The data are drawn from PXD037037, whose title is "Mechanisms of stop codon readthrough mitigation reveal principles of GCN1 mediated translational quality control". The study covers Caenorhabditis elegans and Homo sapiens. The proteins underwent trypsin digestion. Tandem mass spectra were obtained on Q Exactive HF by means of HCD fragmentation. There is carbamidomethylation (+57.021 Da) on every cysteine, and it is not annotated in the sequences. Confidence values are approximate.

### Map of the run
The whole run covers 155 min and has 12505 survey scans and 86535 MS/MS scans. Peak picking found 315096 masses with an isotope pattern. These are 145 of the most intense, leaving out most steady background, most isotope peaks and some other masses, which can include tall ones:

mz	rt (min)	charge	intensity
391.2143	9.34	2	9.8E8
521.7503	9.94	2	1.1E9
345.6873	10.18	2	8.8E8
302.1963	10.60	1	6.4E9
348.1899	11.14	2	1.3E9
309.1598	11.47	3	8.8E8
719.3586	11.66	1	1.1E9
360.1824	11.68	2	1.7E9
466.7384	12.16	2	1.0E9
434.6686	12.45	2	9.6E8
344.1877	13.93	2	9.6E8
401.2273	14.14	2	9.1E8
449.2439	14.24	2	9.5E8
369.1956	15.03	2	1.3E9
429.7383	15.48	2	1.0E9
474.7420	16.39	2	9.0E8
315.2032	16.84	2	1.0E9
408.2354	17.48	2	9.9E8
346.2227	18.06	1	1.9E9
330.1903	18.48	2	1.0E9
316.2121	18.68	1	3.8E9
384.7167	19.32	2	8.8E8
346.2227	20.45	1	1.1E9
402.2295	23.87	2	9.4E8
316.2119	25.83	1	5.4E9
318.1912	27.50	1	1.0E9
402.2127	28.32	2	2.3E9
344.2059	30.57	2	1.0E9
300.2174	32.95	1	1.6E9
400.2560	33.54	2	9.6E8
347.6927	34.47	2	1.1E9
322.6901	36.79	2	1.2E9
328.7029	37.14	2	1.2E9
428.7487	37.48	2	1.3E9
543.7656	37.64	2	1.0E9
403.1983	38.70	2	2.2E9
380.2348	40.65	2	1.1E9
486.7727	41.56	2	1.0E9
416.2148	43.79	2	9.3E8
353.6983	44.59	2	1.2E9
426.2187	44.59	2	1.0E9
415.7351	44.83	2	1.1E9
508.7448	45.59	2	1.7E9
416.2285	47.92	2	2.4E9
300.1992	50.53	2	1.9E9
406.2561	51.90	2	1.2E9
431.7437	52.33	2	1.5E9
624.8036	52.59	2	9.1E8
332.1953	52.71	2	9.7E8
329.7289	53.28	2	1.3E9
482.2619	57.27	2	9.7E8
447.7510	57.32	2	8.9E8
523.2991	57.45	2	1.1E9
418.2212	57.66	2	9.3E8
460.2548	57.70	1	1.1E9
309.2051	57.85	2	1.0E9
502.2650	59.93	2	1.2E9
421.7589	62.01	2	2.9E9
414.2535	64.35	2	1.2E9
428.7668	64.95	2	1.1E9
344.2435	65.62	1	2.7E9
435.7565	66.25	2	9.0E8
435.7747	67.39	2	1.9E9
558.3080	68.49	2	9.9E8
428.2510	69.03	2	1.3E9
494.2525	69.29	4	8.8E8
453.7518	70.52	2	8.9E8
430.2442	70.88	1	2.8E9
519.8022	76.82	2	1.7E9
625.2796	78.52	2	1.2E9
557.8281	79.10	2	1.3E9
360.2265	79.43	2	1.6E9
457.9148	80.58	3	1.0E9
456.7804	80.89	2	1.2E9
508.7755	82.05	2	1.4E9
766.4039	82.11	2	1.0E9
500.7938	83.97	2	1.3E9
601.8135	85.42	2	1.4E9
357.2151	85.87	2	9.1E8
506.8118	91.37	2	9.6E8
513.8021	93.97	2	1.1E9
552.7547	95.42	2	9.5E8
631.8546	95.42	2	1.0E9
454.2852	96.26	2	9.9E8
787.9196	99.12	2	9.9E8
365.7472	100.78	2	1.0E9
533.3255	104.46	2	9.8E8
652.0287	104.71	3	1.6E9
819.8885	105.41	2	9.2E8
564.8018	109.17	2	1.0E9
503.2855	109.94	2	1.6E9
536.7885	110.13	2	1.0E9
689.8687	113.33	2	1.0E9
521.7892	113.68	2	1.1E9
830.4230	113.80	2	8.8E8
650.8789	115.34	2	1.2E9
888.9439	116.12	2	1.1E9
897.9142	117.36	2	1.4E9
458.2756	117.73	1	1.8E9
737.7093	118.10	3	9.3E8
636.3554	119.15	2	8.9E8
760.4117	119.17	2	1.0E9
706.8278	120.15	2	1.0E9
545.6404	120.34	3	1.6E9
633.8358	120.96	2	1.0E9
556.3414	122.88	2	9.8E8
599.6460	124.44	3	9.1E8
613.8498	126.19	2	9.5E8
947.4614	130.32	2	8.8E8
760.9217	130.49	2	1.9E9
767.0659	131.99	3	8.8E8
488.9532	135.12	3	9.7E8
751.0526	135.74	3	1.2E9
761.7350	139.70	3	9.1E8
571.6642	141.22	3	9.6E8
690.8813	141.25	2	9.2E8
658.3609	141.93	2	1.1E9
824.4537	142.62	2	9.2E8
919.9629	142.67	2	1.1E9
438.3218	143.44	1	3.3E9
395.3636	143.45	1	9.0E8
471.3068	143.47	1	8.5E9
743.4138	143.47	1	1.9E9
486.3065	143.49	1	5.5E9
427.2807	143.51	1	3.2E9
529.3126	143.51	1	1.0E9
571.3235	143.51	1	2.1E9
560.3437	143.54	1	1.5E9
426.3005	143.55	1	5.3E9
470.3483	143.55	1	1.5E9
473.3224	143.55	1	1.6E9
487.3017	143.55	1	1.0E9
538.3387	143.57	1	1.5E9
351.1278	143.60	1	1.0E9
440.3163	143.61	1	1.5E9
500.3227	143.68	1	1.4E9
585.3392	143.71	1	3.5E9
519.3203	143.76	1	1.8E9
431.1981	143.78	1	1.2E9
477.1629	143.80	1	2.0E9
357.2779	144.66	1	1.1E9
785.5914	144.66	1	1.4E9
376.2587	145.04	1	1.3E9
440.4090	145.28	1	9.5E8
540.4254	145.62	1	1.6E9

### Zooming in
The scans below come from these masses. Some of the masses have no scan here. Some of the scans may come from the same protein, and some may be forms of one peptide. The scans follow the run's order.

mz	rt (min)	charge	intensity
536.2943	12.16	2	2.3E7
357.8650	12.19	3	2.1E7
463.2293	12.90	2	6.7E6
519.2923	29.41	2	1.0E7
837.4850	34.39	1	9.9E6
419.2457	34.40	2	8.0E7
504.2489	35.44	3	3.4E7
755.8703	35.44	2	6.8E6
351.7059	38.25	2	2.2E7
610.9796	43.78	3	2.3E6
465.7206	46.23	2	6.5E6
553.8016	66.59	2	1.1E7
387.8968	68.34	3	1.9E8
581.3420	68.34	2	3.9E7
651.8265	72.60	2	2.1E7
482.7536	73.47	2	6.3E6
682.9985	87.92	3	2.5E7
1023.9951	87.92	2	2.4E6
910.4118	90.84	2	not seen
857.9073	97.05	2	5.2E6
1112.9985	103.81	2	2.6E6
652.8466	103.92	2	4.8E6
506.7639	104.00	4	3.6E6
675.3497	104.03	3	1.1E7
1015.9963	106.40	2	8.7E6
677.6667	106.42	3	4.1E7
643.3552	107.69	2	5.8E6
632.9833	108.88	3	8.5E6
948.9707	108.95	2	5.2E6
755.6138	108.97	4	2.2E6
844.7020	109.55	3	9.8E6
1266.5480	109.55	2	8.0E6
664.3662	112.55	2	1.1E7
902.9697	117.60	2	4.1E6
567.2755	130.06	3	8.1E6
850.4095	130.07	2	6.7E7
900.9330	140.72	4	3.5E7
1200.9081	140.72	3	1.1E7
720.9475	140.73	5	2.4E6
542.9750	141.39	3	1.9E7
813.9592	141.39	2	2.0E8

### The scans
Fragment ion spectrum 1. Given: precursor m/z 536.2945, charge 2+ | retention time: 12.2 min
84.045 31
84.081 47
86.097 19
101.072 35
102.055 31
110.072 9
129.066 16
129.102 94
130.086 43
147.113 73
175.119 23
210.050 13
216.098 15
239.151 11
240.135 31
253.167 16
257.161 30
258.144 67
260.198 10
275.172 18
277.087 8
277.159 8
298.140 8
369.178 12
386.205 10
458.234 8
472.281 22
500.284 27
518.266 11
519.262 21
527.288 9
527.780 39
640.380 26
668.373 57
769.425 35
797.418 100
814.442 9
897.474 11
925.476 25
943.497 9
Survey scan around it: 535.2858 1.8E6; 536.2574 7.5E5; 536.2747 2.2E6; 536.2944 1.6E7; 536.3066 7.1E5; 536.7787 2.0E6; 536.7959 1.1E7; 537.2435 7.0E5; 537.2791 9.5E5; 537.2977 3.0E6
Interpretation: LRETPAEQK (confident)
From: NADH-ubiquinone oxidoreductase 75 kDa subunit, mitochondrial (nuo-5, Q9N4Y8)
Fragment assignments: imm. E-18 = 84.045, imm. K-17 = 84.081, imm. L/I = 86.097, imm. Q = 101.072, imm. E = 102.055, y1-18 = 129.102, y1-17 = 130.086, y1 = 147.113, b2-17 = 253.167, y2-18 = 257.161, y2-17 = 258.144, y2 = 275.172, int PAE = 298.140, y3-18 = 386.205, b4 = 500.284, prec-18^2 = 527.288, prec-17^2 = 527.780, a6 = 640.380, b6 = 668.373, a7 = 769.425, b7 = 797.418, b8 = 925.476

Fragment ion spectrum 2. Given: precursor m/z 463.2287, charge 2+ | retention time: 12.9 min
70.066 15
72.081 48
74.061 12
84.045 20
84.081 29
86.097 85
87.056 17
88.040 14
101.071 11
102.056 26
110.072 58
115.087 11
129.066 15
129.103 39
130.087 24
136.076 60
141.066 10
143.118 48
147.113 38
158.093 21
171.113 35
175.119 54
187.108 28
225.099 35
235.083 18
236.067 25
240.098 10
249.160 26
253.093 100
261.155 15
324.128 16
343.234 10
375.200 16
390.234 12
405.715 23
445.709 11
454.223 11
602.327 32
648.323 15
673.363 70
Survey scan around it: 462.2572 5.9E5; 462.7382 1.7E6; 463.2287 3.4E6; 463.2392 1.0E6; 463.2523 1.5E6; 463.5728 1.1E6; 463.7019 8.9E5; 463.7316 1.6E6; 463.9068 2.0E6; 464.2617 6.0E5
Interpretation: DHANLAER (confident)
From: MYOsin heavy chain structural genes (myo-5, Q21000)
Fragment assignments: imm. E-18 = 84.045, imm. L/I = 86.097, imm. N = 87.056, a1 = 88.040, imm. E = 102.056, imm. H = 110.072, y1-17 = 158.093, y1 = 175.119, a2 = 225.099, b2-18 = 235.083, b2 = 253.093, b3 = 324.128, y3 = 375.200, y7^2 = 405.715, prec-18^2 = 454.223, y5 = 602.327, y6 = 673.363

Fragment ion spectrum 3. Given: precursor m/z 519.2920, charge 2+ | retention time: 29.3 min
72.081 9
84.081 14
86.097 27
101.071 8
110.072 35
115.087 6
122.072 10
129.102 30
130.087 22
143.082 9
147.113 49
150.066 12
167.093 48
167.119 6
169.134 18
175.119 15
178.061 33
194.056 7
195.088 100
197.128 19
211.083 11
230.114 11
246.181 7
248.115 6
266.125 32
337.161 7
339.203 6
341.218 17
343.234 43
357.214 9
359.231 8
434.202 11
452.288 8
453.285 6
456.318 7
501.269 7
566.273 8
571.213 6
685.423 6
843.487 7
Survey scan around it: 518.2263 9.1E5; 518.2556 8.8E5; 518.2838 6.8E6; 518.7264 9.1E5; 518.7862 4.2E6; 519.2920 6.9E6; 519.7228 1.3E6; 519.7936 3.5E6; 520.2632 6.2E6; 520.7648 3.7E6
Interpretation: GHAATQLP(ox)VK (possible)
From: Large ribosomal subunit protein eL36 (rpl-36, P49181), if the peptide is right
Fragment assignments: imm. V = 72.081, imm. K-17 = 84.081, imm. L/I = 86.097, imm. Q = 101.071, imm. H = 110.072, int AA-28 = 115.087, y1-18 = 129.102, y1-17 = 130.087, int AA = 143.082, y1 = 147.113, a2 = 167.093, b2 = 195.088, int TQ = 230.114, y2 = 246.181, b3-18 = 248.115, b3 = 266.125, b4 = 337.161, y3-18 = 341.218, y3 = 359.231, b6 = 566.273, y8 = 843.487

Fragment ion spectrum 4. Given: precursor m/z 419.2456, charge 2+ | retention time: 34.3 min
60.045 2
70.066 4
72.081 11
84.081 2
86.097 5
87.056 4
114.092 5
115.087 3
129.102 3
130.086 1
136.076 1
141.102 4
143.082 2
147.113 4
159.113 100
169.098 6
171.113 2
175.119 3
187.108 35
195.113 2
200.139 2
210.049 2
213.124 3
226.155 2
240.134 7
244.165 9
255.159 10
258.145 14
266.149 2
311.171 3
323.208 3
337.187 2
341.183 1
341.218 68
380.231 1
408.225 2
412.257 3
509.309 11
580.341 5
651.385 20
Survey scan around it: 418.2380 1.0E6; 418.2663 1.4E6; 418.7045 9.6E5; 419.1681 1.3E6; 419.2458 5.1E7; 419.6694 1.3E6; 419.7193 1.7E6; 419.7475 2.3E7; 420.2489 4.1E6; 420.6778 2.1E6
Interpretation: SVAAPAPPK (confident)
From: NADH-ubiquinone oxidoreductase 75 kDa subunit, mitochondrial (nuo-5, Q9N4Y8)
Fragment assignments: a1 = 60.045, imm. P = 70.066, imm. V = 72.081, imm. K-17 = 84.081, int AA-28 = 115.087, y1-18 = 129.102, y1-17 = 130.086, int AA = 143.082, y1 = 147.113, a2 = 159.113, b2-18 = 169.098, int VA = 171.113, b2 = 187.108, int PP = 195.113, y2-18 = 226.155, b3-18 = 240.134, y2 = 244.165, y5^2 = 255.159, b3 = 258.145, int PAP = 266.149, b4-18 = 311.171, y3-18 = 323.208, int APAP = 337.187, y3 = 341.218, b5-18 = 408.225, y4 = 412.257, y5 = 509.309, y6 = 580.341, y7 = 651.385

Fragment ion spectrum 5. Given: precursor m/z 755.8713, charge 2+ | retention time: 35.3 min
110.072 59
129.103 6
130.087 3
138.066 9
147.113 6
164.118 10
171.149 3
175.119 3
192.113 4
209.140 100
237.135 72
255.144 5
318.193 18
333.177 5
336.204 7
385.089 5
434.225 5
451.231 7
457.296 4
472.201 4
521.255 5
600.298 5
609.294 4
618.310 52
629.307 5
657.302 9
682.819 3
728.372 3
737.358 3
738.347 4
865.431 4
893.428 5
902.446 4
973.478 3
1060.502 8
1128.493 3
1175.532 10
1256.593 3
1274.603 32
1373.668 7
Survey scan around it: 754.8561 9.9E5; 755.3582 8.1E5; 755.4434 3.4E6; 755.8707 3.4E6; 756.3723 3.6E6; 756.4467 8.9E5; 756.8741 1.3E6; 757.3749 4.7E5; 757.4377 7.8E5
Interpretation: HVVDSAFHPSTGEK (confident)
From: Sidoreflexin (sfxn-1.5, Q22161)
Fragment assignments: imm. H = 110.072, y1-18 = 129.103, y1-17 = 130.087, y1 = 147.113, a2 = 209.140, b2 = 237.135, b3-18 = 318.193, y3 = 333.177, b3 = 336.204, y4 = 434.225, b4 = 451.231, int PSTGE = 472.201, y5 = 521.255, y6-18 = 600.298, b6 = 609.294, y6 = 618.310, b13^2 = 682.819, y7-18 = 737.358, a8 = 865.431, b8 = 893.428, y8 = 902.446, y9 = 973.478, y10 = 1060.502, y11 = 1175.532, y12-18 = 1256.593, y12 = 1274.603, y13 = 1373.668

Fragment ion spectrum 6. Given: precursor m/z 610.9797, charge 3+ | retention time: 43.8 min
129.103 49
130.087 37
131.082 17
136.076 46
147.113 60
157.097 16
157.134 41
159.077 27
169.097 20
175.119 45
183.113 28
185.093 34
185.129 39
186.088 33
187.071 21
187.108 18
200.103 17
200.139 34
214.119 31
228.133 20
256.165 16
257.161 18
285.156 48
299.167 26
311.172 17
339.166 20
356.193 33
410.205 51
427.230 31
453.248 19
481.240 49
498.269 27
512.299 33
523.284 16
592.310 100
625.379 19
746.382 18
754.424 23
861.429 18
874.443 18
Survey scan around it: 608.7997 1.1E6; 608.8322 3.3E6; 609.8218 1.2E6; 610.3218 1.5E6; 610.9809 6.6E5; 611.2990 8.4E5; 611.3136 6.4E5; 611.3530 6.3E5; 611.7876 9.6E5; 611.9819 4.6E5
Interpretation: LRNQLEESGEQTEAVK (probable)
From: MYOsin heavy chain structural genes (myo-5, Q21000)
Fragment assignments: y1-18 = 129.103, y1-17 = 130.087, y1 = 147.113, b4 = 512.299, b5 = 625.379, b6 = 754.424, y8 = 861.429

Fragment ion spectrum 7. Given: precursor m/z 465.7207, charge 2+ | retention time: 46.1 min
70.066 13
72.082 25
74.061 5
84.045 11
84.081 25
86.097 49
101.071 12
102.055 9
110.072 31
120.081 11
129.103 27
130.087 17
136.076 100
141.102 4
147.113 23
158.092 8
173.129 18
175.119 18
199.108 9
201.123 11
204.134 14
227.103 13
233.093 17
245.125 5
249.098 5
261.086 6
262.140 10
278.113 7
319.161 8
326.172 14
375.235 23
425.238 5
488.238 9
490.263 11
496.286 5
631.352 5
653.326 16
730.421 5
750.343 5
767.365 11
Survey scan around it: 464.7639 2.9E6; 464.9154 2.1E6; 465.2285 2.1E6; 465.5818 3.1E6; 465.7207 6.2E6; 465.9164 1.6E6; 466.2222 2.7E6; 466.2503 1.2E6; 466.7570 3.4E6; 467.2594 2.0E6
Interpretation: YNYDLSR (confident)
From: Protein orai (orai-1, Q09232)
Fragment assignments: imm. L/I = 86.097, imm. Y = 136.076, y1-17 = 158.092, int LS-28 = 173.129, y1 = 175.119, int LS = 201.123, y2-17 = 245.125, b2-17 = 261.086, b2 = 278.113, y3 = 375.235, y4 = 490.263, y5 = 653.326, y6-17 = 750.343, y6 = 767.365

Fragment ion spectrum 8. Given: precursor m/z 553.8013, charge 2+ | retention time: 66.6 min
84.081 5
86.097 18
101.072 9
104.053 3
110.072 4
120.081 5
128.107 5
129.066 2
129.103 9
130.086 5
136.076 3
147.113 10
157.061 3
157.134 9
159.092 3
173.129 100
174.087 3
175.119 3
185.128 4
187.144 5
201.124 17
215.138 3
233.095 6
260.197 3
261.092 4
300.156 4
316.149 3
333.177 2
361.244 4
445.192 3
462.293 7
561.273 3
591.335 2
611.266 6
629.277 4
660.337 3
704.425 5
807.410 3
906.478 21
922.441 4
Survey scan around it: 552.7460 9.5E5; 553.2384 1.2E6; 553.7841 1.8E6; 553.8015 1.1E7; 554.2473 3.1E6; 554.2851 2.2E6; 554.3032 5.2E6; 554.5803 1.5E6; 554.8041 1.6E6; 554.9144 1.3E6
Interpretation: TVSDLETTIK (confident)
From: MYOsin heavy chain structural genes (myo-5, Q21000)
Fragment assignments: imm. K-17 = 84.081, imm. L/I = 86.097, y1-18 = 129.103, y1-17 = 130.086, y1 = 147.113, a2 = 173.129, int TI-28 = 187.144, b2 = 201.124, int TI = 215.138, y2 = 260.197, int SDL = 316.149, y3 = 361.244, int SDLE = 445.192, y4 = 462.293, y5 = 591.335, y6 = 704.425, y8 = 906.478

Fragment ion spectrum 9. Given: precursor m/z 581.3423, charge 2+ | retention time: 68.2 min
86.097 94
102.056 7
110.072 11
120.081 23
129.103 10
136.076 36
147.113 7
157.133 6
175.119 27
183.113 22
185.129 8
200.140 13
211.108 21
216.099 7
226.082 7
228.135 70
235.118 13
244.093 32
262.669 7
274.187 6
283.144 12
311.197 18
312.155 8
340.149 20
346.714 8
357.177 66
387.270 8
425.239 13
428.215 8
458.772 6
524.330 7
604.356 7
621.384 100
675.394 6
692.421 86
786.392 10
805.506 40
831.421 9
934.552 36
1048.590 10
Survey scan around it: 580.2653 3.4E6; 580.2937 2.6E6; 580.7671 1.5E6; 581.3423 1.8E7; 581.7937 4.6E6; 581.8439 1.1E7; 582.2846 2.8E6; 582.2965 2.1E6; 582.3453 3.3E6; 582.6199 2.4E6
Interpretation: LNEIAPHLVR (confident)
From: NADH-ubiquinone oxidoreductase 75 kDa subunit, mitochondrial (nuo-5, Q9N4Y8)
Fragment assignments: imm. L/I = 86.097, imm. E = 102.056, imm. H = 110.072, int IA-28 = 157.133, y1 = 175.119, int IA = 185.129, a2 = 200.140, b2-17 = 211.108, int NE-28 = 216.099, int NE-18 = 226.082, b2 = 228.135, int PH = 235.118, int NE = 244.093, y2 = 274.187, y5^2 = 311.197, b3-17 = 340.149, y6^2 = 346.714, b3 = 357.177, y3 = 387.270, int NEIA = 428.215, y8-18^2 = 458.772, y4 = 524.330, y5-17 = 604.356, y5 = 621.384, y6-17 = 675.394, y6 = 692.421, y7 = 805.506, y8 = 934.552, y9 = 1048.590

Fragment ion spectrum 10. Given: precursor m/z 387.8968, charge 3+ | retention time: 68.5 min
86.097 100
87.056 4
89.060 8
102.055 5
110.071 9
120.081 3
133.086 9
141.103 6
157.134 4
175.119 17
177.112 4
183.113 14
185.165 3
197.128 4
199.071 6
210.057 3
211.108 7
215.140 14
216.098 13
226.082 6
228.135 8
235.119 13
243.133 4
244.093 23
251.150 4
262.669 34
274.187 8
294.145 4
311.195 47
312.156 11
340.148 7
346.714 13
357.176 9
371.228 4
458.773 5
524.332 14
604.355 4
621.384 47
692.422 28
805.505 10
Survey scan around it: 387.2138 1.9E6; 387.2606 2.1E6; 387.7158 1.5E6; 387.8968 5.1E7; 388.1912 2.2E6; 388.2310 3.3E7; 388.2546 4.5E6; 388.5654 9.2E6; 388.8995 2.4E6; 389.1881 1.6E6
Same neutral mass as scan 9, at another charge and at about the same time. The peaks in common include scan 9's y1, y2, y4, y5, y5^2, y6, y6^2 and y7.
Interpretation: LNEIAPHLVR (confident)
From: NADH-ubiquinone oxidoreductase 75 kDa subunit, mitochondrial (nuo-5, Q9N4Y8)
Fragment assignments: imm. L/I = 86.097, imm. N = 87.056, imm. E = 102.055, imm. H = 110.071, y1 = 175.119, b2-17 = 211.108, int EI-28 = 215.140, int NE-28 = 216.098, int NE-18 = 226.082, b2 = 228.135, int PH = 235.119, int EI = 243.133, int NE = 244.093, int HL = 251.150, y4^2 = 262.669, y2 = 274.187, y5^2 = 311.195, b3-17 = 340.148, y6^2 = 346.714, b3 = 357.176, y8-18^2 = 458.773, y4 = 524.332, y5-17 = 604.355, y5 = 621.384, y6 = 692.422, y7 = 805.505

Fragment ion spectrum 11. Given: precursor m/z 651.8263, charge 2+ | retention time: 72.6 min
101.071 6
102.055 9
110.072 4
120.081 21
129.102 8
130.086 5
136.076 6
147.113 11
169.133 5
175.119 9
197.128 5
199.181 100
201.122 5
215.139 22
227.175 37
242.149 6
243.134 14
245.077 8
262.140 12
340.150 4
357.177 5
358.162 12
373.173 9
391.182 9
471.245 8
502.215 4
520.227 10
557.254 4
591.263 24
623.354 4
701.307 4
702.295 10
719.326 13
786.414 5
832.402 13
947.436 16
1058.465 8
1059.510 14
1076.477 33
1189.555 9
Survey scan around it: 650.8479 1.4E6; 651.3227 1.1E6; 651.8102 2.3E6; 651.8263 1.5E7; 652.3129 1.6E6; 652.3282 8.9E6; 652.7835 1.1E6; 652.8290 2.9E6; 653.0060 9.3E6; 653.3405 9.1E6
Interpretation: LLEDIQAEEDK (confident)
From: MYOsin heavy chain structural genes (myo-5, Q21000)
Fragment assignments: imm. Q = 101.071, imm. E = 102.055, y1-18 = 129.102, y1-17 = 130.086, y1 = 147.113, a2 = 199.181, int LE-28 = 215.139, b2 = 227.175, int IQ = 242.149, int LE = 243.134, int ED = 245.077, y2 = 262.140, int LED-18 = 340.150, int DIQ = 357.177, int LED = 358.162, y3-18 = 373.173, y3 = 391.182, b4 = 471.245, y4-18 = 502.215, y4 = 520.227, y5 = 591.263, y6-18 = 701.307, y6-17 = 702.295, y6 = 719.326, y7 = 832.402, y8 = 947.436, y9-18 = 1058.465, y9 = 1076.477, y10 = 1189.555

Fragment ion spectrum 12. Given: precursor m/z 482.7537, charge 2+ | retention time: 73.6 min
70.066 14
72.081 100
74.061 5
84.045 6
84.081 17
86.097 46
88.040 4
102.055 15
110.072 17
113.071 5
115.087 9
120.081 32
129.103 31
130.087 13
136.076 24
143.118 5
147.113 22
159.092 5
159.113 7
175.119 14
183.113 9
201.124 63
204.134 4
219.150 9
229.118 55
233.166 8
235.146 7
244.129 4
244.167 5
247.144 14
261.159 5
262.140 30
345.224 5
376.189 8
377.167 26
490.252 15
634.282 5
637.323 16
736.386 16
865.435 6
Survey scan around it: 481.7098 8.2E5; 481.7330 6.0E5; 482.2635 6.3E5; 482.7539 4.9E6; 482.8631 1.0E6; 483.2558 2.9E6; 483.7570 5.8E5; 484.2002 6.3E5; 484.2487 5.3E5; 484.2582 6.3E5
Interpretation: VEVFIDDK (confident)
From: NADH-ubiquinone oxidoreductase 75 kDa subunit, mitochondrial (nuo-5, Q9N4Y8)
Fragment assignments: imm. V = 72.081, imm. E-18 = 84.045, imm. K-17 = 84.081, imm. L/I = 86.097, imm. D = 88.040, imm. E = 102.055, imm. F = 120.081, y1-18 = 129.103, y1-17 = 130.087, y1 = 147.113, a2 = 201.124, int VF-28 = 219.150, b2 = 229.118, int FI-28 = 233.166, y2-18 = 244.129, int VF = 247.144, int FI = 261.159, y2 = 262.140, int EVF = 376.189, y3 = 377.167, y4 = 490.252, y5 = 637.323, y6 = 736.386, y7 = 865.435

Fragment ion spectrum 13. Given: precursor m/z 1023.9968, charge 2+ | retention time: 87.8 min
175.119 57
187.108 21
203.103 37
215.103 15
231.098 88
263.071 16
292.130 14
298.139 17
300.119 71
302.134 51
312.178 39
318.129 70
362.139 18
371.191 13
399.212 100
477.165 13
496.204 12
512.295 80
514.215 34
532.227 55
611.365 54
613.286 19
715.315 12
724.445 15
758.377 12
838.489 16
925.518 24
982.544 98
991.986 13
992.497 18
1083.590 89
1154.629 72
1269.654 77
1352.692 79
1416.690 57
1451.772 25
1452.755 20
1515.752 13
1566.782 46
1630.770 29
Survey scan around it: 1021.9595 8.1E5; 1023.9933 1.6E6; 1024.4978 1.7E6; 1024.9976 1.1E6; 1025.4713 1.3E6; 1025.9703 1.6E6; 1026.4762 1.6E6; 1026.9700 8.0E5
Interpretation: TESVDVM(ox)DATGSNIVLSHR (confident)
From: NADH-ubiquinone oxidoreductase 75 kDa subunit, mitochondrial (nuo-5, Q9N4Y8)
Fragment assignments: y1 = 175.119, int SV = 187.108, a2 = 203.103, int VD = 215.103, b2 = 231.098, int M(ox)D = 263.071, b3-18 = 300.119, int SVD = 302.134, y2 = 312.178, b3 = 318.129, int DVM(ox) = 362.139, y3 = 399.212, int DVM(ox)D = 477.165, y4 = 512.295, b5-18 = 514.215, b5 = 532.227, y5 = 611.365, b6-18 = 613.286, y6 = 724.445, y14^2 = 758.377, y7 = 838.489, y8 = 925.518, y9 = 982.544, prec-64^2 = 991.986, y10 = 1083.590, y11 = 1154.629, y12 = 1269.654, y13-64 = 1352.692, y13 = 1416.690, y14 = 1515.752, y15-64 = 1566.782, y15 = 1630.770

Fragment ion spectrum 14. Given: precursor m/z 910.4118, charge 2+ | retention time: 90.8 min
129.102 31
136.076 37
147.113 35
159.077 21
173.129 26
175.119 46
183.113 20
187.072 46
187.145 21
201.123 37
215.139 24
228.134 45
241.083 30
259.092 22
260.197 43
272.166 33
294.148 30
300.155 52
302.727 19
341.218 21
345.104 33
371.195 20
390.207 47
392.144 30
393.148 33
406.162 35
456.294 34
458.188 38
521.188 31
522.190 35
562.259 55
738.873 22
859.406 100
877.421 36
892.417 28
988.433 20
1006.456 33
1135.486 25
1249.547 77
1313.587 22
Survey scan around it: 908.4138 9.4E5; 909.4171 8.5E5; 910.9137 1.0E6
Interpretation: INDDINEEW(ox)IGDQSR (likely)
From: NADH-ubiquinone oxidoreductase 75 kDa subunit, mitochondrial (nuo-5, Q9N4Y8), if the peptide is right
Fragment assignments: y1 = 175.119, b2 = 228.134, int NDD = 345.104, y3 = 390.207, b4 = 458.188, y5 = 562.259, y7-18 = 859.406, y7 = 877.421, y8-18 = 988.433, y8 = 1006.456, y9 = 1135.486, y10 = 1249.547

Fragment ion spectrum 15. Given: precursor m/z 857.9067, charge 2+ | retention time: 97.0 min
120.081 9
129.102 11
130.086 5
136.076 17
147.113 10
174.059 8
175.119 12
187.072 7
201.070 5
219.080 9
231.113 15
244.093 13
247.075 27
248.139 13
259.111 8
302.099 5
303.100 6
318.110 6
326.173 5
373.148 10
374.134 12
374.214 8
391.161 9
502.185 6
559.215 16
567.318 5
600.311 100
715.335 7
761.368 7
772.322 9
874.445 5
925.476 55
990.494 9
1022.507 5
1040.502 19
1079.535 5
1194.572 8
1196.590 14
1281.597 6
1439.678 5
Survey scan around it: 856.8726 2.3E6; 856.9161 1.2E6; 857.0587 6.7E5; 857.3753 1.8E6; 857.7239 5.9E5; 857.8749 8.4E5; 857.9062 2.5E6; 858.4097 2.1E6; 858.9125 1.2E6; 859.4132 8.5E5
Interpretation: QFDQGVDPLDPEAQR (confident)
From: J domain-containing protein (dnj-7, P91189)
Fragment assignments: imm. F = 120.081, y1 = 175.119, int DQ = 244.093, a2 = 248.139, b2-17 = 259.111, int DPL = 326.173, b3-18 = 373.148, b3-17 = 374.134, y3 = 374.214, b3 = 391.161, b5-17 = 559.215, y5 = 600.311, y6 = 715.335, b7-18 = 772.322, y8 = 925.476, y9 = 1040.502, y11 = 1196.590, y13 = 1439.678

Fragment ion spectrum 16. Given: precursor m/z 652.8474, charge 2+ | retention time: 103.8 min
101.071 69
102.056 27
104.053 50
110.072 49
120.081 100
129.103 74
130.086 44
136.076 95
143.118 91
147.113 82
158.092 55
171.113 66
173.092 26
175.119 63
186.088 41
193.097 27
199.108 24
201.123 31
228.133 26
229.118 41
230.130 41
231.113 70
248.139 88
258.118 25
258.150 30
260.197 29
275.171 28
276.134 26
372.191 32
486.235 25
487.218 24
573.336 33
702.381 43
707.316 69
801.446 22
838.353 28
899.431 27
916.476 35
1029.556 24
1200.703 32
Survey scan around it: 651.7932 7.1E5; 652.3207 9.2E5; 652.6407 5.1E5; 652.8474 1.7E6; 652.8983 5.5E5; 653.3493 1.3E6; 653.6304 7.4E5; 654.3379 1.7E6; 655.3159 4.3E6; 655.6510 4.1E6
Interpretation: QFLDVEANLQK (confident)
From: Protein orai (orai-1, Q09232)
Fragment assignments: a1 = 101.071, imm. E = 102.056, imm. F = 120.081, y1-18 = 129.103, y1-17 = 130.086, y1 = 147.113, a2 = 248.139, y2 = 275.171, b2 = 276.134, b3-17 = 372.191, b4-18 = 486.235, b4-17 = 487.218, y5 = 573.336, y6 = 702.381, y7 = 801.446, b8-18 = 899.431, y8 = 916.476, y9 = 1029.556

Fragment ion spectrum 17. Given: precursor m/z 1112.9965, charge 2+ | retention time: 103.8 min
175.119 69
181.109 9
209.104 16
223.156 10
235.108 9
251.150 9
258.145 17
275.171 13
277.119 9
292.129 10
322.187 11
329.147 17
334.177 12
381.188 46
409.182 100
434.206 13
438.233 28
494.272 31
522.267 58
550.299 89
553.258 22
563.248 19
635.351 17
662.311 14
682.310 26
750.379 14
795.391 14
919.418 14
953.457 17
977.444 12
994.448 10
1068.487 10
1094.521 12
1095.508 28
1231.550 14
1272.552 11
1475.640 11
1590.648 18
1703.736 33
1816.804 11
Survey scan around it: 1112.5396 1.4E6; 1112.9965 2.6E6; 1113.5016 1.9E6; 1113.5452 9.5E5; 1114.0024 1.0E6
Interpretation: AEAHILDEDYDSAIEDYQK (confident)
From: J domain-containing protein (dnj-7, P91189)
Fragment assignments: int AH-28 = 181.109, int AH = 209.104, int HI-28 = 223.156, int HI = 251.150, y2-17 = 258.145, y2 = 275.171, int YQ = 292.129, int AHI = 322.187, a4 = 381.188, b4 = 409.182, y3 = 438.233, a5 = 494.272, b5 = 522.267, y4 = 553.258, b6 = 635.351, y5 = 682.310, b7 = 750.379, y6 = 795.391, y8 = 953.457, y16^2 = 977.444, b9 = 994.448, y9 = 1068.487, y10 = 1231.550, b11 = 1272.552, y12 = 1475.640, y13 = 1590.648, y14 = 1703.736, y15 = 1816.804

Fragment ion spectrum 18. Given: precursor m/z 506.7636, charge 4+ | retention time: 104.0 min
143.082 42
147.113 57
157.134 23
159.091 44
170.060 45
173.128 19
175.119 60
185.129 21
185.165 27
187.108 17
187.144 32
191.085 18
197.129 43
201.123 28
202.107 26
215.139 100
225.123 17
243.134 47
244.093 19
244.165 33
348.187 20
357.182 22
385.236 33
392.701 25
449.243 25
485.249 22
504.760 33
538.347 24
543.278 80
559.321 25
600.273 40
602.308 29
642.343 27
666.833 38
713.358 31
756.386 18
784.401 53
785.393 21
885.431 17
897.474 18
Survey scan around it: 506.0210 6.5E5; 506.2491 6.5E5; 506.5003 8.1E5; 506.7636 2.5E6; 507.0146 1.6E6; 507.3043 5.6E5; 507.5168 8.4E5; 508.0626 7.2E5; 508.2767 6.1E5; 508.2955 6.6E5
Interpretation: KLEGDVNELEIALDHSNK (confident)
From: MYOsin heavy chain structural genes (myo-5, Q21000)
Fragment assignments: y1 = 147.113, y3 = 348.187, y6^2 = 357.182, y7^2 = 392.701, y8^2 = 449.243, y4 = 485.249, y9-18^2 = 504.760, b5 = 543.278, y5 = 600.273, b6 = 642.343, y6 = 713.358, b7 = 756.386, y7 = 784.401, b8 = 885.431, y8 = 897.474

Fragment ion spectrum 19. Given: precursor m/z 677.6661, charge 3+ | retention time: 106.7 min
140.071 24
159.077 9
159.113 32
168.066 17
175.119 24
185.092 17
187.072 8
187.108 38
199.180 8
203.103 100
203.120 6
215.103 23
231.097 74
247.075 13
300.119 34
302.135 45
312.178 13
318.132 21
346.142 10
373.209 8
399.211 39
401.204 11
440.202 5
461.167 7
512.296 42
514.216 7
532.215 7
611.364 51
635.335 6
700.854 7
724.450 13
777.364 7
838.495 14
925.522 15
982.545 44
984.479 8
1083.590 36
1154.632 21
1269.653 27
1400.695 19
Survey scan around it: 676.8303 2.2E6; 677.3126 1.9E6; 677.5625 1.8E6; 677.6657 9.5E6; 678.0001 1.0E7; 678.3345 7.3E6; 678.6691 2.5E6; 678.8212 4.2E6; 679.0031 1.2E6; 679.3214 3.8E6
Compared with scan 13, the neutral mass is about 16.00 Da lighter. Shared peaks include that scan's y5, y6, y7, y8, y9, y10, y11 and y12. Shifted by that mass: scan 13's y13 to 1400.695.
Interpretation: TESVDVMDATGSNIVLSHR (confident)
From: NADH-ubiquinone oxidoreductase 75 kDa subunit, mitochondrial (nuo-5, Q9N4Y8)
Fragment assignments: int TG = 159.077, int SV-28 = 159.113, y1 = 175.119, int DA = 187.072, int SV = 187.108, a2 = 203.103, int VD = 215.103, b2 = 231.097, int MD = 247.075, b3-18 = 300.119, int SVD = 302.135, y2 = 312.178, b3 = 318.132, int DVM = 346.142, y3 = 399.211, int SVDV = 401.204, y4 = 512.296, b5-18 = 514.216, y5 = 611.364, y12^2 = 635.335, y13^2 = 700.854, y6 = 724.450, y7 = 838.495, y8 = 925.522, y9 = 982.545, y10 = 1083.590, y11 = 1154.632, y12 = 1269.653, y13 = 1400.695

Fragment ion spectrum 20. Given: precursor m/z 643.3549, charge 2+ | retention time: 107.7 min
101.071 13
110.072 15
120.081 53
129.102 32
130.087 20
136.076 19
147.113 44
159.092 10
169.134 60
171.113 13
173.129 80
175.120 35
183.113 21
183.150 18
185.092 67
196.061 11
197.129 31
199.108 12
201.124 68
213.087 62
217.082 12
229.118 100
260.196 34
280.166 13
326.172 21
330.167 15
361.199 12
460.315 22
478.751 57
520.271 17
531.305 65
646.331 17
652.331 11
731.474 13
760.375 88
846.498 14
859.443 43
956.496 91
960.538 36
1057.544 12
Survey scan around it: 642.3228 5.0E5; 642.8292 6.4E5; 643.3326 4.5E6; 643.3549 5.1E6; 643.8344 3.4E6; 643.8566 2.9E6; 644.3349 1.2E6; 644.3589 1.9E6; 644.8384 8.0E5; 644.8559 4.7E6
Interpretation: DPLNDTAVTVLK (confident)
From: MYOsin heavy chain structural genes (myo-5, Q21000)
Fragment assignments: y1-18 = 129.102, y1-17 = 130.087, y1 = 147.113, a2 = 185.092, b2 = 213.087, y2 = 260.196, b3 = 326.172, y4 = 460.315, y7 = 731.474, y8 = 846.498, y9 = 960.538
Apparently also in the isolation window: LDTPVNDGLWR/2 at m/z 643.33, with y1 = 175.120, b2 = 229.118, b3 = 330.167, y2 = 361.199, y4 = 531.305, y5 = 646.331, y6 = 760.375, y7 = 859.443, y8 = 956.496, y9 = 1057.544

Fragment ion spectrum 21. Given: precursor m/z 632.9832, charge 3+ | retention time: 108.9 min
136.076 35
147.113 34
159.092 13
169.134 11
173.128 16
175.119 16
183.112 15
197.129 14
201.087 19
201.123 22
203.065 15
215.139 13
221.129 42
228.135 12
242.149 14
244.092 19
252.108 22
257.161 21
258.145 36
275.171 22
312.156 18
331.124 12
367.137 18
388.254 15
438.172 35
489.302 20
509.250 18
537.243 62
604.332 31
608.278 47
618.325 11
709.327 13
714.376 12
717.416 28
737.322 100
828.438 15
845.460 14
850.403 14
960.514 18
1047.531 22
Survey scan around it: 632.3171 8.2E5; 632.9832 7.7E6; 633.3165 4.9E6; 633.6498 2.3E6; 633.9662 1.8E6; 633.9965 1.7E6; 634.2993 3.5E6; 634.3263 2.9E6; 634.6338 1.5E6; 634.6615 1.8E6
Interpretation: HNDAVAELSDQLDTIQK (confident)
From: MYOsin heavy chain structural genes (myo-5, Q21000)
Fragment assignments: y1 = 147.113, int LS-28 = 173.128, int LS-18 = 183.112, int TI-18 = 197.129, int AE = 201.087, int LS = 201.123, int SD = 203.065, int TI = 215.139, int QL = 242.149, int DQ = 244.092, b2 = 252.108, y2-18 = 257.161, y2-17 = 258.145, y2 = 275.171, int SDQ = 331.124, b3 = 367.137, y3 = 388.254, b4 = 438.172, y4 = 489.302, b5 = 537.243, y5 = 604.332, b6 = 608.278, a7 = 709.327, y6 = 717.416, b7 = 737.322, y7-17 = 828.438, y7 = 845.460, b8 = 850.403, y9 = 1047.531

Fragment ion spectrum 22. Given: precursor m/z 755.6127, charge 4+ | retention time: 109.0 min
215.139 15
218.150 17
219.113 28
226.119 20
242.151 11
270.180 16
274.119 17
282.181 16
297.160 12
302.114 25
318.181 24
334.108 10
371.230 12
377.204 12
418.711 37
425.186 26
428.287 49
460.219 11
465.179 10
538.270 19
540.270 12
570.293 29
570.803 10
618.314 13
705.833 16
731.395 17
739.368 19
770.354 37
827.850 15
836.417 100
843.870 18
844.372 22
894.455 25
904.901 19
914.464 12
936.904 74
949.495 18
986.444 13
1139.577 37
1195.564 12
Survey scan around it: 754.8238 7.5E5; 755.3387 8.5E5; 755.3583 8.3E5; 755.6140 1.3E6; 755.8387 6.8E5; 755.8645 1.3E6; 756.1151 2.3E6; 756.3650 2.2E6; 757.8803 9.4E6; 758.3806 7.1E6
Interpretation: AFVVYQGHHGDAGAEM(ox)ADVVLPGAAYTEK (probable)
From: NADH-ubiquinone oxidoreductase 75 kDa subunit, mitochondrial (nuo-5, Q9N4Y8)
Fragment assignments: b2 = 219.113, int PGA = 226.119, b3 = 318.181, int M(ox)AD = 334.108, y3 = 377.204, y8^2 = 418.711, int PGAAY = 460.219, y4 = 540.270, b14^2 = 705.833, y7 = 739.368, b15^2 = 770.354, y8 = 836.417, b16^2 = 843.870, b16^2 iso1 = 844.372, b18^2 = 936.904, y9 = 949.495, b19^2 = 986.444

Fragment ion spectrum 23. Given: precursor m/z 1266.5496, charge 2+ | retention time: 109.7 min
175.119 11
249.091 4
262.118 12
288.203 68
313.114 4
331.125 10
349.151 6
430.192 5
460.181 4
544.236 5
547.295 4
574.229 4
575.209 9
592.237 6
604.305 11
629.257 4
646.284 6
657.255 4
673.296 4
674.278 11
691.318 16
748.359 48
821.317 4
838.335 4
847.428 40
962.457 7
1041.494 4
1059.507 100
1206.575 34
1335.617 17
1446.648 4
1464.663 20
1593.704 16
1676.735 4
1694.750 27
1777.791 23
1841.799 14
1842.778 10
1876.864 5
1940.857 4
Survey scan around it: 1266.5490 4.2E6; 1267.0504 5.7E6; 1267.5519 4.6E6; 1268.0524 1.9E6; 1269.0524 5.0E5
Interpretation: FNSENVM(ox)TEEEFPDVGSGGSDLR (confident)
From: NADH-ubiquinone oxidoreductase 75 kDa subunit, mitochondrial (nuo-5, Q9N4Y8)
Fragment assignments: y1 = 175.119, int M(ox)T = 249.091, b2 = 262.118, y2 = 288.203, int NSE-18 = 313.114, int NSE = 331.125, b3 = 349.151, int SENV = 430.192, b4-18 = 460.181, b5-18 = 574.229, b5-17 = 575.209, b5 = 592.237, y6 = 604.305, b6-18 = 673.296, b6-17 = 674.278, y8 = 748.359, b7-17 = 821.317, b7 = 838.335, y9 = 847.428, y10 = 962.457, y11-18 = 1041.494, y11 = 1059.507, y12 = 1206.575, y13 = 1335.617, y14-18 = 1446.648, y14 = 1464.663, y15 = 1593.704, y16-18 = 1676.735, y16 = 1694.750, y17-64 = 1777.791, y17 = 1841.799, y18-64 = 1876.864, y18 = 1940.857

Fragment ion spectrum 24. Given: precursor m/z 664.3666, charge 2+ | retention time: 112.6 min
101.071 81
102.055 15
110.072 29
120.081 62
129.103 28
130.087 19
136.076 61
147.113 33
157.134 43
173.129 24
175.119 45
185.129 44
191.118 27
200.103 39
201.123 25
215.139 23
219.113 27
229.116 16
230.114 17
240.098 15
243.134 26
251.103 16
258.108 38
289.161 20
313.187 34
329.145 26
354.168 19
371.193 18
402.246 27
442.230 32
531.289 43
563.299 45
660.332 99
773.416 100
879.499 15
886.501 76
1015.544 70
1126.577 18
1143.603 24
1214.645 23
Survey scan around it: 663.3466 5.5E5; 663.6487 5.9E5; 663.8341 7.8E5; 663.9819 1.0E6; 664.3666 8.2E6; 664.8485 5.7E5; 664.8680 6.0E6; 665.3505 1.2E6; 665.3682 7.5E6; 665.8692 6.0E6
Interpretation: IAQELIEELNR (confident)
From: MYOsin heavy chain structural genes (myo-5, Q21000)
Fragment assignments: imm. Q = 101.071, imm. E = 102.055, a2 = 157.134, y1 = 175.119, b2 = 185.129, int AQ = 200.103, int EL-28 = 215.139, int QE-28 = 230.114, int QE-18 = 240.098, int EL = 243.134, int QE = 258.108, y2 = 289.161, b3 = 313.187, int AQE = 329.145, int QEL = 371.193, y3 = 402.246, b4 = 442.230, y4 = 531.289, y9-18^2 = 563.299, y5 = 660.332, y6 = 773.416, y7 = 886.501, y8 = 1015.544, y9-17 = 1126.577, y9 = 1143.603, y10 = 1214.645

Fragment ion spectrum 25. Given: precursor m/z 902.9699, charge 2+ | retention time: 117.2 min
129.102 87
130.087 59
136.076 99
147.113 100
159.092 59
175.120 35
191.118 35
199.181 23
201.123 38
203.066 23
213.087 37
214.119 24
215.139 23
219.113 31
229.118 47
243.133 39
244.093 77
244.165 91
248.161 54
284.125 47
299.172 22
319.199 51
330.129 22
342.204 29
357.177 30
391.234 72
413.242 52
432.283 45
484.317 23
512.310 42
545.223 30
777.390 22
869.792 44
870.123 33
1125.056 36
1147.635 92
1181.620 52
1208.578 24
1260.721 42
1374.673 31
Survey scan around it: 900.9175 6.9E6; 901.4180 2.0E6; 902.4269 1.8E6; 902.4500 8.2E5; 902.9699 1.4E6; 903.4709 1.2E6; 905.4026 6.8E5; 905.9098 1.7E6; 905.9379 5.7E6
Interpretation: DSVNELSNSNSLLLATK (probable)
From: MYOsin heavy chain structural genes (myo-5, Q21000)
Fragment assignments: y1-18 = 129.102, y1-17 = 130.087, y1 = 147.113, b2 = 203.066, y2 = 248.161, b3-18 = 284.125, y3 = 319.199, int NEL = 357.177, y4 = 432.283, b5 = 545.223, y11 = 1147.635, y12 = 1260.721

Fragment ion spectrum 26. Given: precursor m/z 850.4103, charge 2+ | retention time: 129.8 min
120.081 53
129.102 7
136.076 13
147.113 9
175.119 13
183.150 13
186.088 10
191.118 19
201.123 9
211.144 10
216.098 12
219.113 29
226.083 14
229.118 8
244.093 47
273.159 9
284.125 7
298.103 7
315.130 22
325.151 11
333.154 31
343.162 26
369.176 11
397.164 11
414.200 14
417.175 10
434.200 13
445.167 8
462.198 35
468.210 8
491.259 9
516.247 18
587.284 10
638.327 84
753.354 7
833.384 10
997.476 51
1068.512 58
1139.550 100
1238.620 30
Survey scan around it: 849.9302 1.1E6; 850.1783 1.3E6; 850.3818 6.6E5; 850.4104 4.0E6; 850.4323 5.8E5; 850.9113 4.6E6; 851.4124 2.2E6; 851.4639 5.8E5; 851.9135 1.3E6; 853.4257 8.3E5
Interpretation: FANEVAAFPDFGTTGR (confident)
From: NADH-ubiquinone oxidoreductase 75 kDa subunit, mitochondrial (nuo-5, Q9N4Y8)
Fragment assignments: imm. F = 120.081, y1 = 175.119, int AN = 186.088, a2 = 191.118, int EV-28 = 201.123, int NE-28 = 216.098, b2 = 219.113, int NE-18 = 226.083, int EV = 229.118, int NE = 244.093, int ANE = 315.130, int NEV-18 = 325.151, b3 = 333.154, int NEV = 343.162, int ANEV = 414.200, int PDFG = 417.175, b4 = 462.198, y5 = 491.259, y6 = 638.327, y7 = 753.354, b8-17 = 833.384, y9 = 997.476, y10 = 1068.512, y11 = 1139.550, y12 = 1238.620

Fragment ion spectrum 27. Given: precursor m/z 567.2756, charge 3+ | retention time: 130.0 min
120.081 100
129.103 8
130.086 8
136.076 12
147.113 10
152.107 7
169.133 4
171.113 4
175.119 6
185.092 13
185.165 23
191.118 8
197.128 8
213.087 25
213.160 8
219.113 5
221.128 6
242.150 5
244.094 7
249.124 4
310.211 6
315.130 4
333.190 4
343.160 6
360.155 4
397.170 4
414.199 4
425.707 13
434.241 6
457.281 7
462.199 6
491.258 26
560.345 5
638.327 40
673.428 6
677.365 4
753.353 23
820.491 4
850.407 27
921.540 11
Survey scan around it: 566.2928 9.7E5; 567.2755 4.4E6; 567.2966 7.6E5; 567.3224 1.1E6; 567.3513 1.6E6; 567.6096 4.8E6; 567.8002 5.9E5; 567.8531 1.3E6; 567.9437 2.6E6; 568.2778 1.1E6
Same neutral mass as scan 26, in a different charge state and at about the same time. The peaks in common include scan 26's b2, b4, y1, y5, y6 and y7.
Interpretation: FANEVAAFPDFGTTGR (confident)
From: NADH-ubiquinone oxidoreductase 75 kDa subunit, mitochondrial (nuo-5, Q9N4Y8)
Fragment assignments: imm. F = 120.081, int VA = 171.113, y1 = 175.119, int PD-28 = 185.092, a2 = 191.118, int PD = 213.087, b2 = 219.113, int VAA = 242.150, int NE = 244.094, int ANE = 315.130, y3 = 333.190, int NEV = 343.160, int FPD = 360.155, int ANEV = 414.199, y8^2 = 425.707, b4 = 462.199, y5 = 491.258, y6 = 638.327, y7 = 753.353, b8 = 850.407

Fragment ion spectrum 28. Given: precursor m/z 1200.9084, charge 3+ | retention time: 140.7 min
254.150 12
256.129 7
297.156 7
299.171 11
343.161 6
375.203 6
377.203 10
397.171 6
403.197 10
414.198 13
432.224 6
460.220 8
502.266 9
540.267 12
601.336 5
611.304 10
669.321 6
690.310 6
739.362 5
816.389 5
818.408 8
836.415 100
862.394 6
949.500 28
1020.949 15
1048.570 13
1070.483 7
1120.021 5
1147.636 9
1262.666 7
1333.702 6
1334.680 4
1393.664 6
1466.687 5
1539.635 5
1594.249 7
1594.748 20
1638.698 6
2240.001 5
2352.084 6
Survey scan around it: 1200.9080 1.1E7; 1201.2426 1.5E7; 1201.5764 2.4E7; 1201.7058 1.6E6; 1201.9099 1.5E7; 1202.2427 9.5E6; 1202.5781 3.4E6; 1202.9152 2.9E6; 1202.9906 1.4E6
Relative to scan 22, this peptide measures about 581.28 Da heavier. Shared peaks include scan 22's y3, y4, y7, y8 and y9.
Interpretation: ANLDPSAFVVYQGHHGDAGAEMADVVLPGAAYTEK (probable)
From: NADH-ubiquinone oxidoreductase 75 kDa subunit, mitochondrial (nuo-5, Q9N4Y8)
Fragment assignments: int PSA = 256.129, int PGAA = 297.156, b3 = 299.171, int NLD = 343.161, y3 = 377.203, b4-17 = 397.171, int PSAF = 403.197, b4 = 414.198, int PGAAY = 460.220, int PSAFV = 502.266, y4 = 540.267, int PSAFVV = 601.336, y5 = 611.304, b7 = 669.321, y7 = 739.362, b8 = 816.389, y8-18 = 818.408, y8 = 836.415, y9 = 949.500, y10 = 1048.570, y22^2 = 1120.021, y11 = 1147.636, y12 = 1262.666, y13 = 1333.702, y31^2 = 1594.249, y31^2 iso1 = 1594.748

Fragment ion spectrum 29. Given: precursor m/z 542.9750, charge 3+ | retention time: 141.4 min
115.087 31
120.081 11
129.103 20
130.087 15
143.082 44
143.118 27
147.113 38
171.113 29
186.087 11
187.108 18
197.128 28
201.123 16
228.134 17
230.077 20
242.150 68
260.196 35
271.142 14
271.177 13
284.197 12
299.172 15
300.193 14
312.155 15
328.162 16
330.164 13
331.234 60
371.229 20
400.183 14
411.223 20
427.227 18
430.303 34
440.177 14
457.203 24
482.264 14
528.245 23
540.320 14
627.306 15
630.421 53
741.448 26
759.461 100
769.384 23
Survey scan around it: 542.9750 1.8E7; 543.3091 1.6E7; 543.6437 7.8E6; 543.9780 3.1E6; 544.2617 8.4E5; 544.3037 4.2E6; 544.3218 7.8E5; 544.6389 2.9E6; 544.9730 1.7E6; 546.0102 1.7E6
Interpretation: AAVAGGLNDVESLVALK (confident)
From: NADH-ubiquinone oxidoreductase 75 kDa subunit, mitochondrial (nuo-5, Q9N4Y8)
Fragment assignments: a2 = 115.087, y1-18 = 129.103, y1-17 = 130.087, b2 = 143.082, int AV-28 = 143.118, y1 = 147.113, int AV = 171.113, int AGG = 186.087, int SL = 201.123, int LN = 228.134, int ND = 230.077, b3 = 242.150, y2 = 260.196, int LVA = 284.197, int AVAG = 299.172, int SLV = 300.193, int ESL-18 = 312.155, int ESL = 330.164, y3 = 331.234, y7-18^2 = 371.229, int GLND = 400.183, b6 = 427.227, y4 = 430.303, y6 = 630.421, y7-18 = 741.448, y7 = 759.461, b9 = 769.384

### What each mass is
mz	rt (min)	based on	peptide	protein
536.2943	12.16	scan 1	LRETPAEQK	nuo-5
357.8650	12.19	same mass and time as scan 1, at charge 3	LRETPAEQK	nuo-5
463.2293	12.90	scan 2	DHANLAER	myo-5
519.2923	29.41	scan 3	GHAATQLP(ox)VK (only a guess)	rpl-36, if the peptide is right
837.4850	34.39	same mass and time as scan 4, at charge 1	SVAAPAPPK	nuo-5
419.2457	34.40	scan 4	SVAAPAPPK	nuo-5
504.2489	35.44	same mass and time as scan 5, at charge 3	HVVDSAFHPSTGEK	sfxn-1.5
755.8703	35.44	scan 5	HVVDSAFHPSTGEK	sfxn-1.5
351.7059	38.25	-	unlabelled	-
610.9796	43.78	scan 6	LRNQLEESGEQTEAVK	myo-5
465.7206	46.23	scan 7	YNYDLSR	orai-1
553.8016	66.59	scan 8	TVSDLETTIK	myo-5
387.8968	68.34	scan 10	LNEIAPHLVR	nuo-5
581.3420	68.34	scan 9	LNEIAPHLVR	nuo-5
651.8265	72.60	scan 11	LLEDIQAEEDK	myo-5
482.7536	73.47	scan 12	VEVFIDDK	nuo-5
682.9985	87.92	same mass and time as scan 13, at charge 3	TESVDVM(ox)DATGSNIVLSHR	nuo-5
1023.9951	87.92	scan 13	TESVDVM(ox)DATGSNIVLSHR	nuo-5
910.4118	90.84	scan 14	INDDINEEW(ox)IGDQSR (uncertain)	nuo-5, if the peptide is right
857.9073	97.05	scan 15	QFDQGVDPLDPEAQR	dnj-7
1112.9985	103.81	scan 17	AEAHILDEDYDSAIEDYQK	dnj-7
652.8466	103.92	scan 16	QFLDVEANLQK	orai-1
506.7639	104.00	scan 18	KLEGDVNELEIALDHSNK	myo-5
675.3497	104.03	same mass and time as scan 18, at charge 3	KLEGDVNELEIALDHSNK	myo-5
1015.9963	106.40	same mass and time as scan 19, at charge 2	TESVDVMDATGSNIVLSHR	nuo-5
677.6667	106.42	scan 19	TESVDVMDATGSNIVLSHR	nuo-5
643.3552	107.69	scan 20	DPLNDTAVTVLK	myo-5
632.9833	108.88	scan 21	HNDAVAELSDQLDTIQK	myo-5
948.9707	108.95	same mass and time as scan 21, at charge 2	HNDAVAELSDQLDTIQK	myo-5
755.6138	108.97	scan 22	AFVVYQGHHGDAGAEM(ox)ADVVLPGAAYTEK	nuo-5
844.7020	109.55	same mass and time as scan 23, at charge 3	FNSENVM(ox)TEEEFPDVGSGGSDLR	nuo-5
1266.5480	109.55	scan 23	FNSENVM(ox)TEEEFPDVGSGGSDLR	nuo-5
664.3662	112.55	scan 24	IAQELIEELNR	myo-5
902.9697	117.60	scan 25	DSVNELSNSNSLLLATK	myo-5
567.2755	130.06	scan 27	FANEVAAFPDFGTTGR	nuo-5
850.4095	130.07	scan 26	FANEVAAFPDFGTTGR	nuo-5
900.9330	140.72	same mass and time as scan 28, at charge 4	ANLDPSAFVVYQGHHGDAGAEMADVVLPGAAYTEK	nuo-5
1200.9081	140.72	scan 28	ANLDPSAFVVYQGHHGDAGAEMADVVLPGAAYTEK	nuo-5
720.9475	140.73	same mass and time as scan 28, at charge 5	ANLDPSAFVVYQGHHGDAGAEMADVVLPGAAYTEK	nuo-5
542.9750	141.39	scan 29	AAVAGGLNDVESLVALK	nuo-5
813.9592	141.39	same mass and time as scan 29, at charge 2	AAVAGGLNDVESLVALK	nuo-5

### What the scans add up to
- Scans 1, 4, 9, 10, 12, 13, 19, 22, 23, 26, 27, 28 and 29: 10 peptides of NADH-ubiquinone oxidoreductase 75 kDa subunit, mitochondrial (nuo-5, Q9N4Y8). These scans cover residues 22-30, 32-39, 188-203, 251-269, 333-358, 364-386, 558-592 and 646-655 of its 729 residues. Scan 14 may belong here too.
- Scans 2, 6, 8, 11, 18, 20, 21, 24 and 25: 9 peptides of MYOsin heavy chain structural genes (myo-5, Q21000). These scans cover residues 599-610, 963-972, 1016-1026, 1071-1081, 1206-1222, 1494-1509, 1627-1644, 1679-1686 and 1721-1737 of its 1974 residues.
- Scans 7 and 16: 2 peptides of Protein orai (orai-1, Q09232). These scans cover residues 107-113 and 272-282 of its 293 residues.
- Scans 15 and 17: 2 peptides of J domain-containing protein (dnj-7, P91189). These scans cover residues 332-350 and 442-456 of its 491 residues.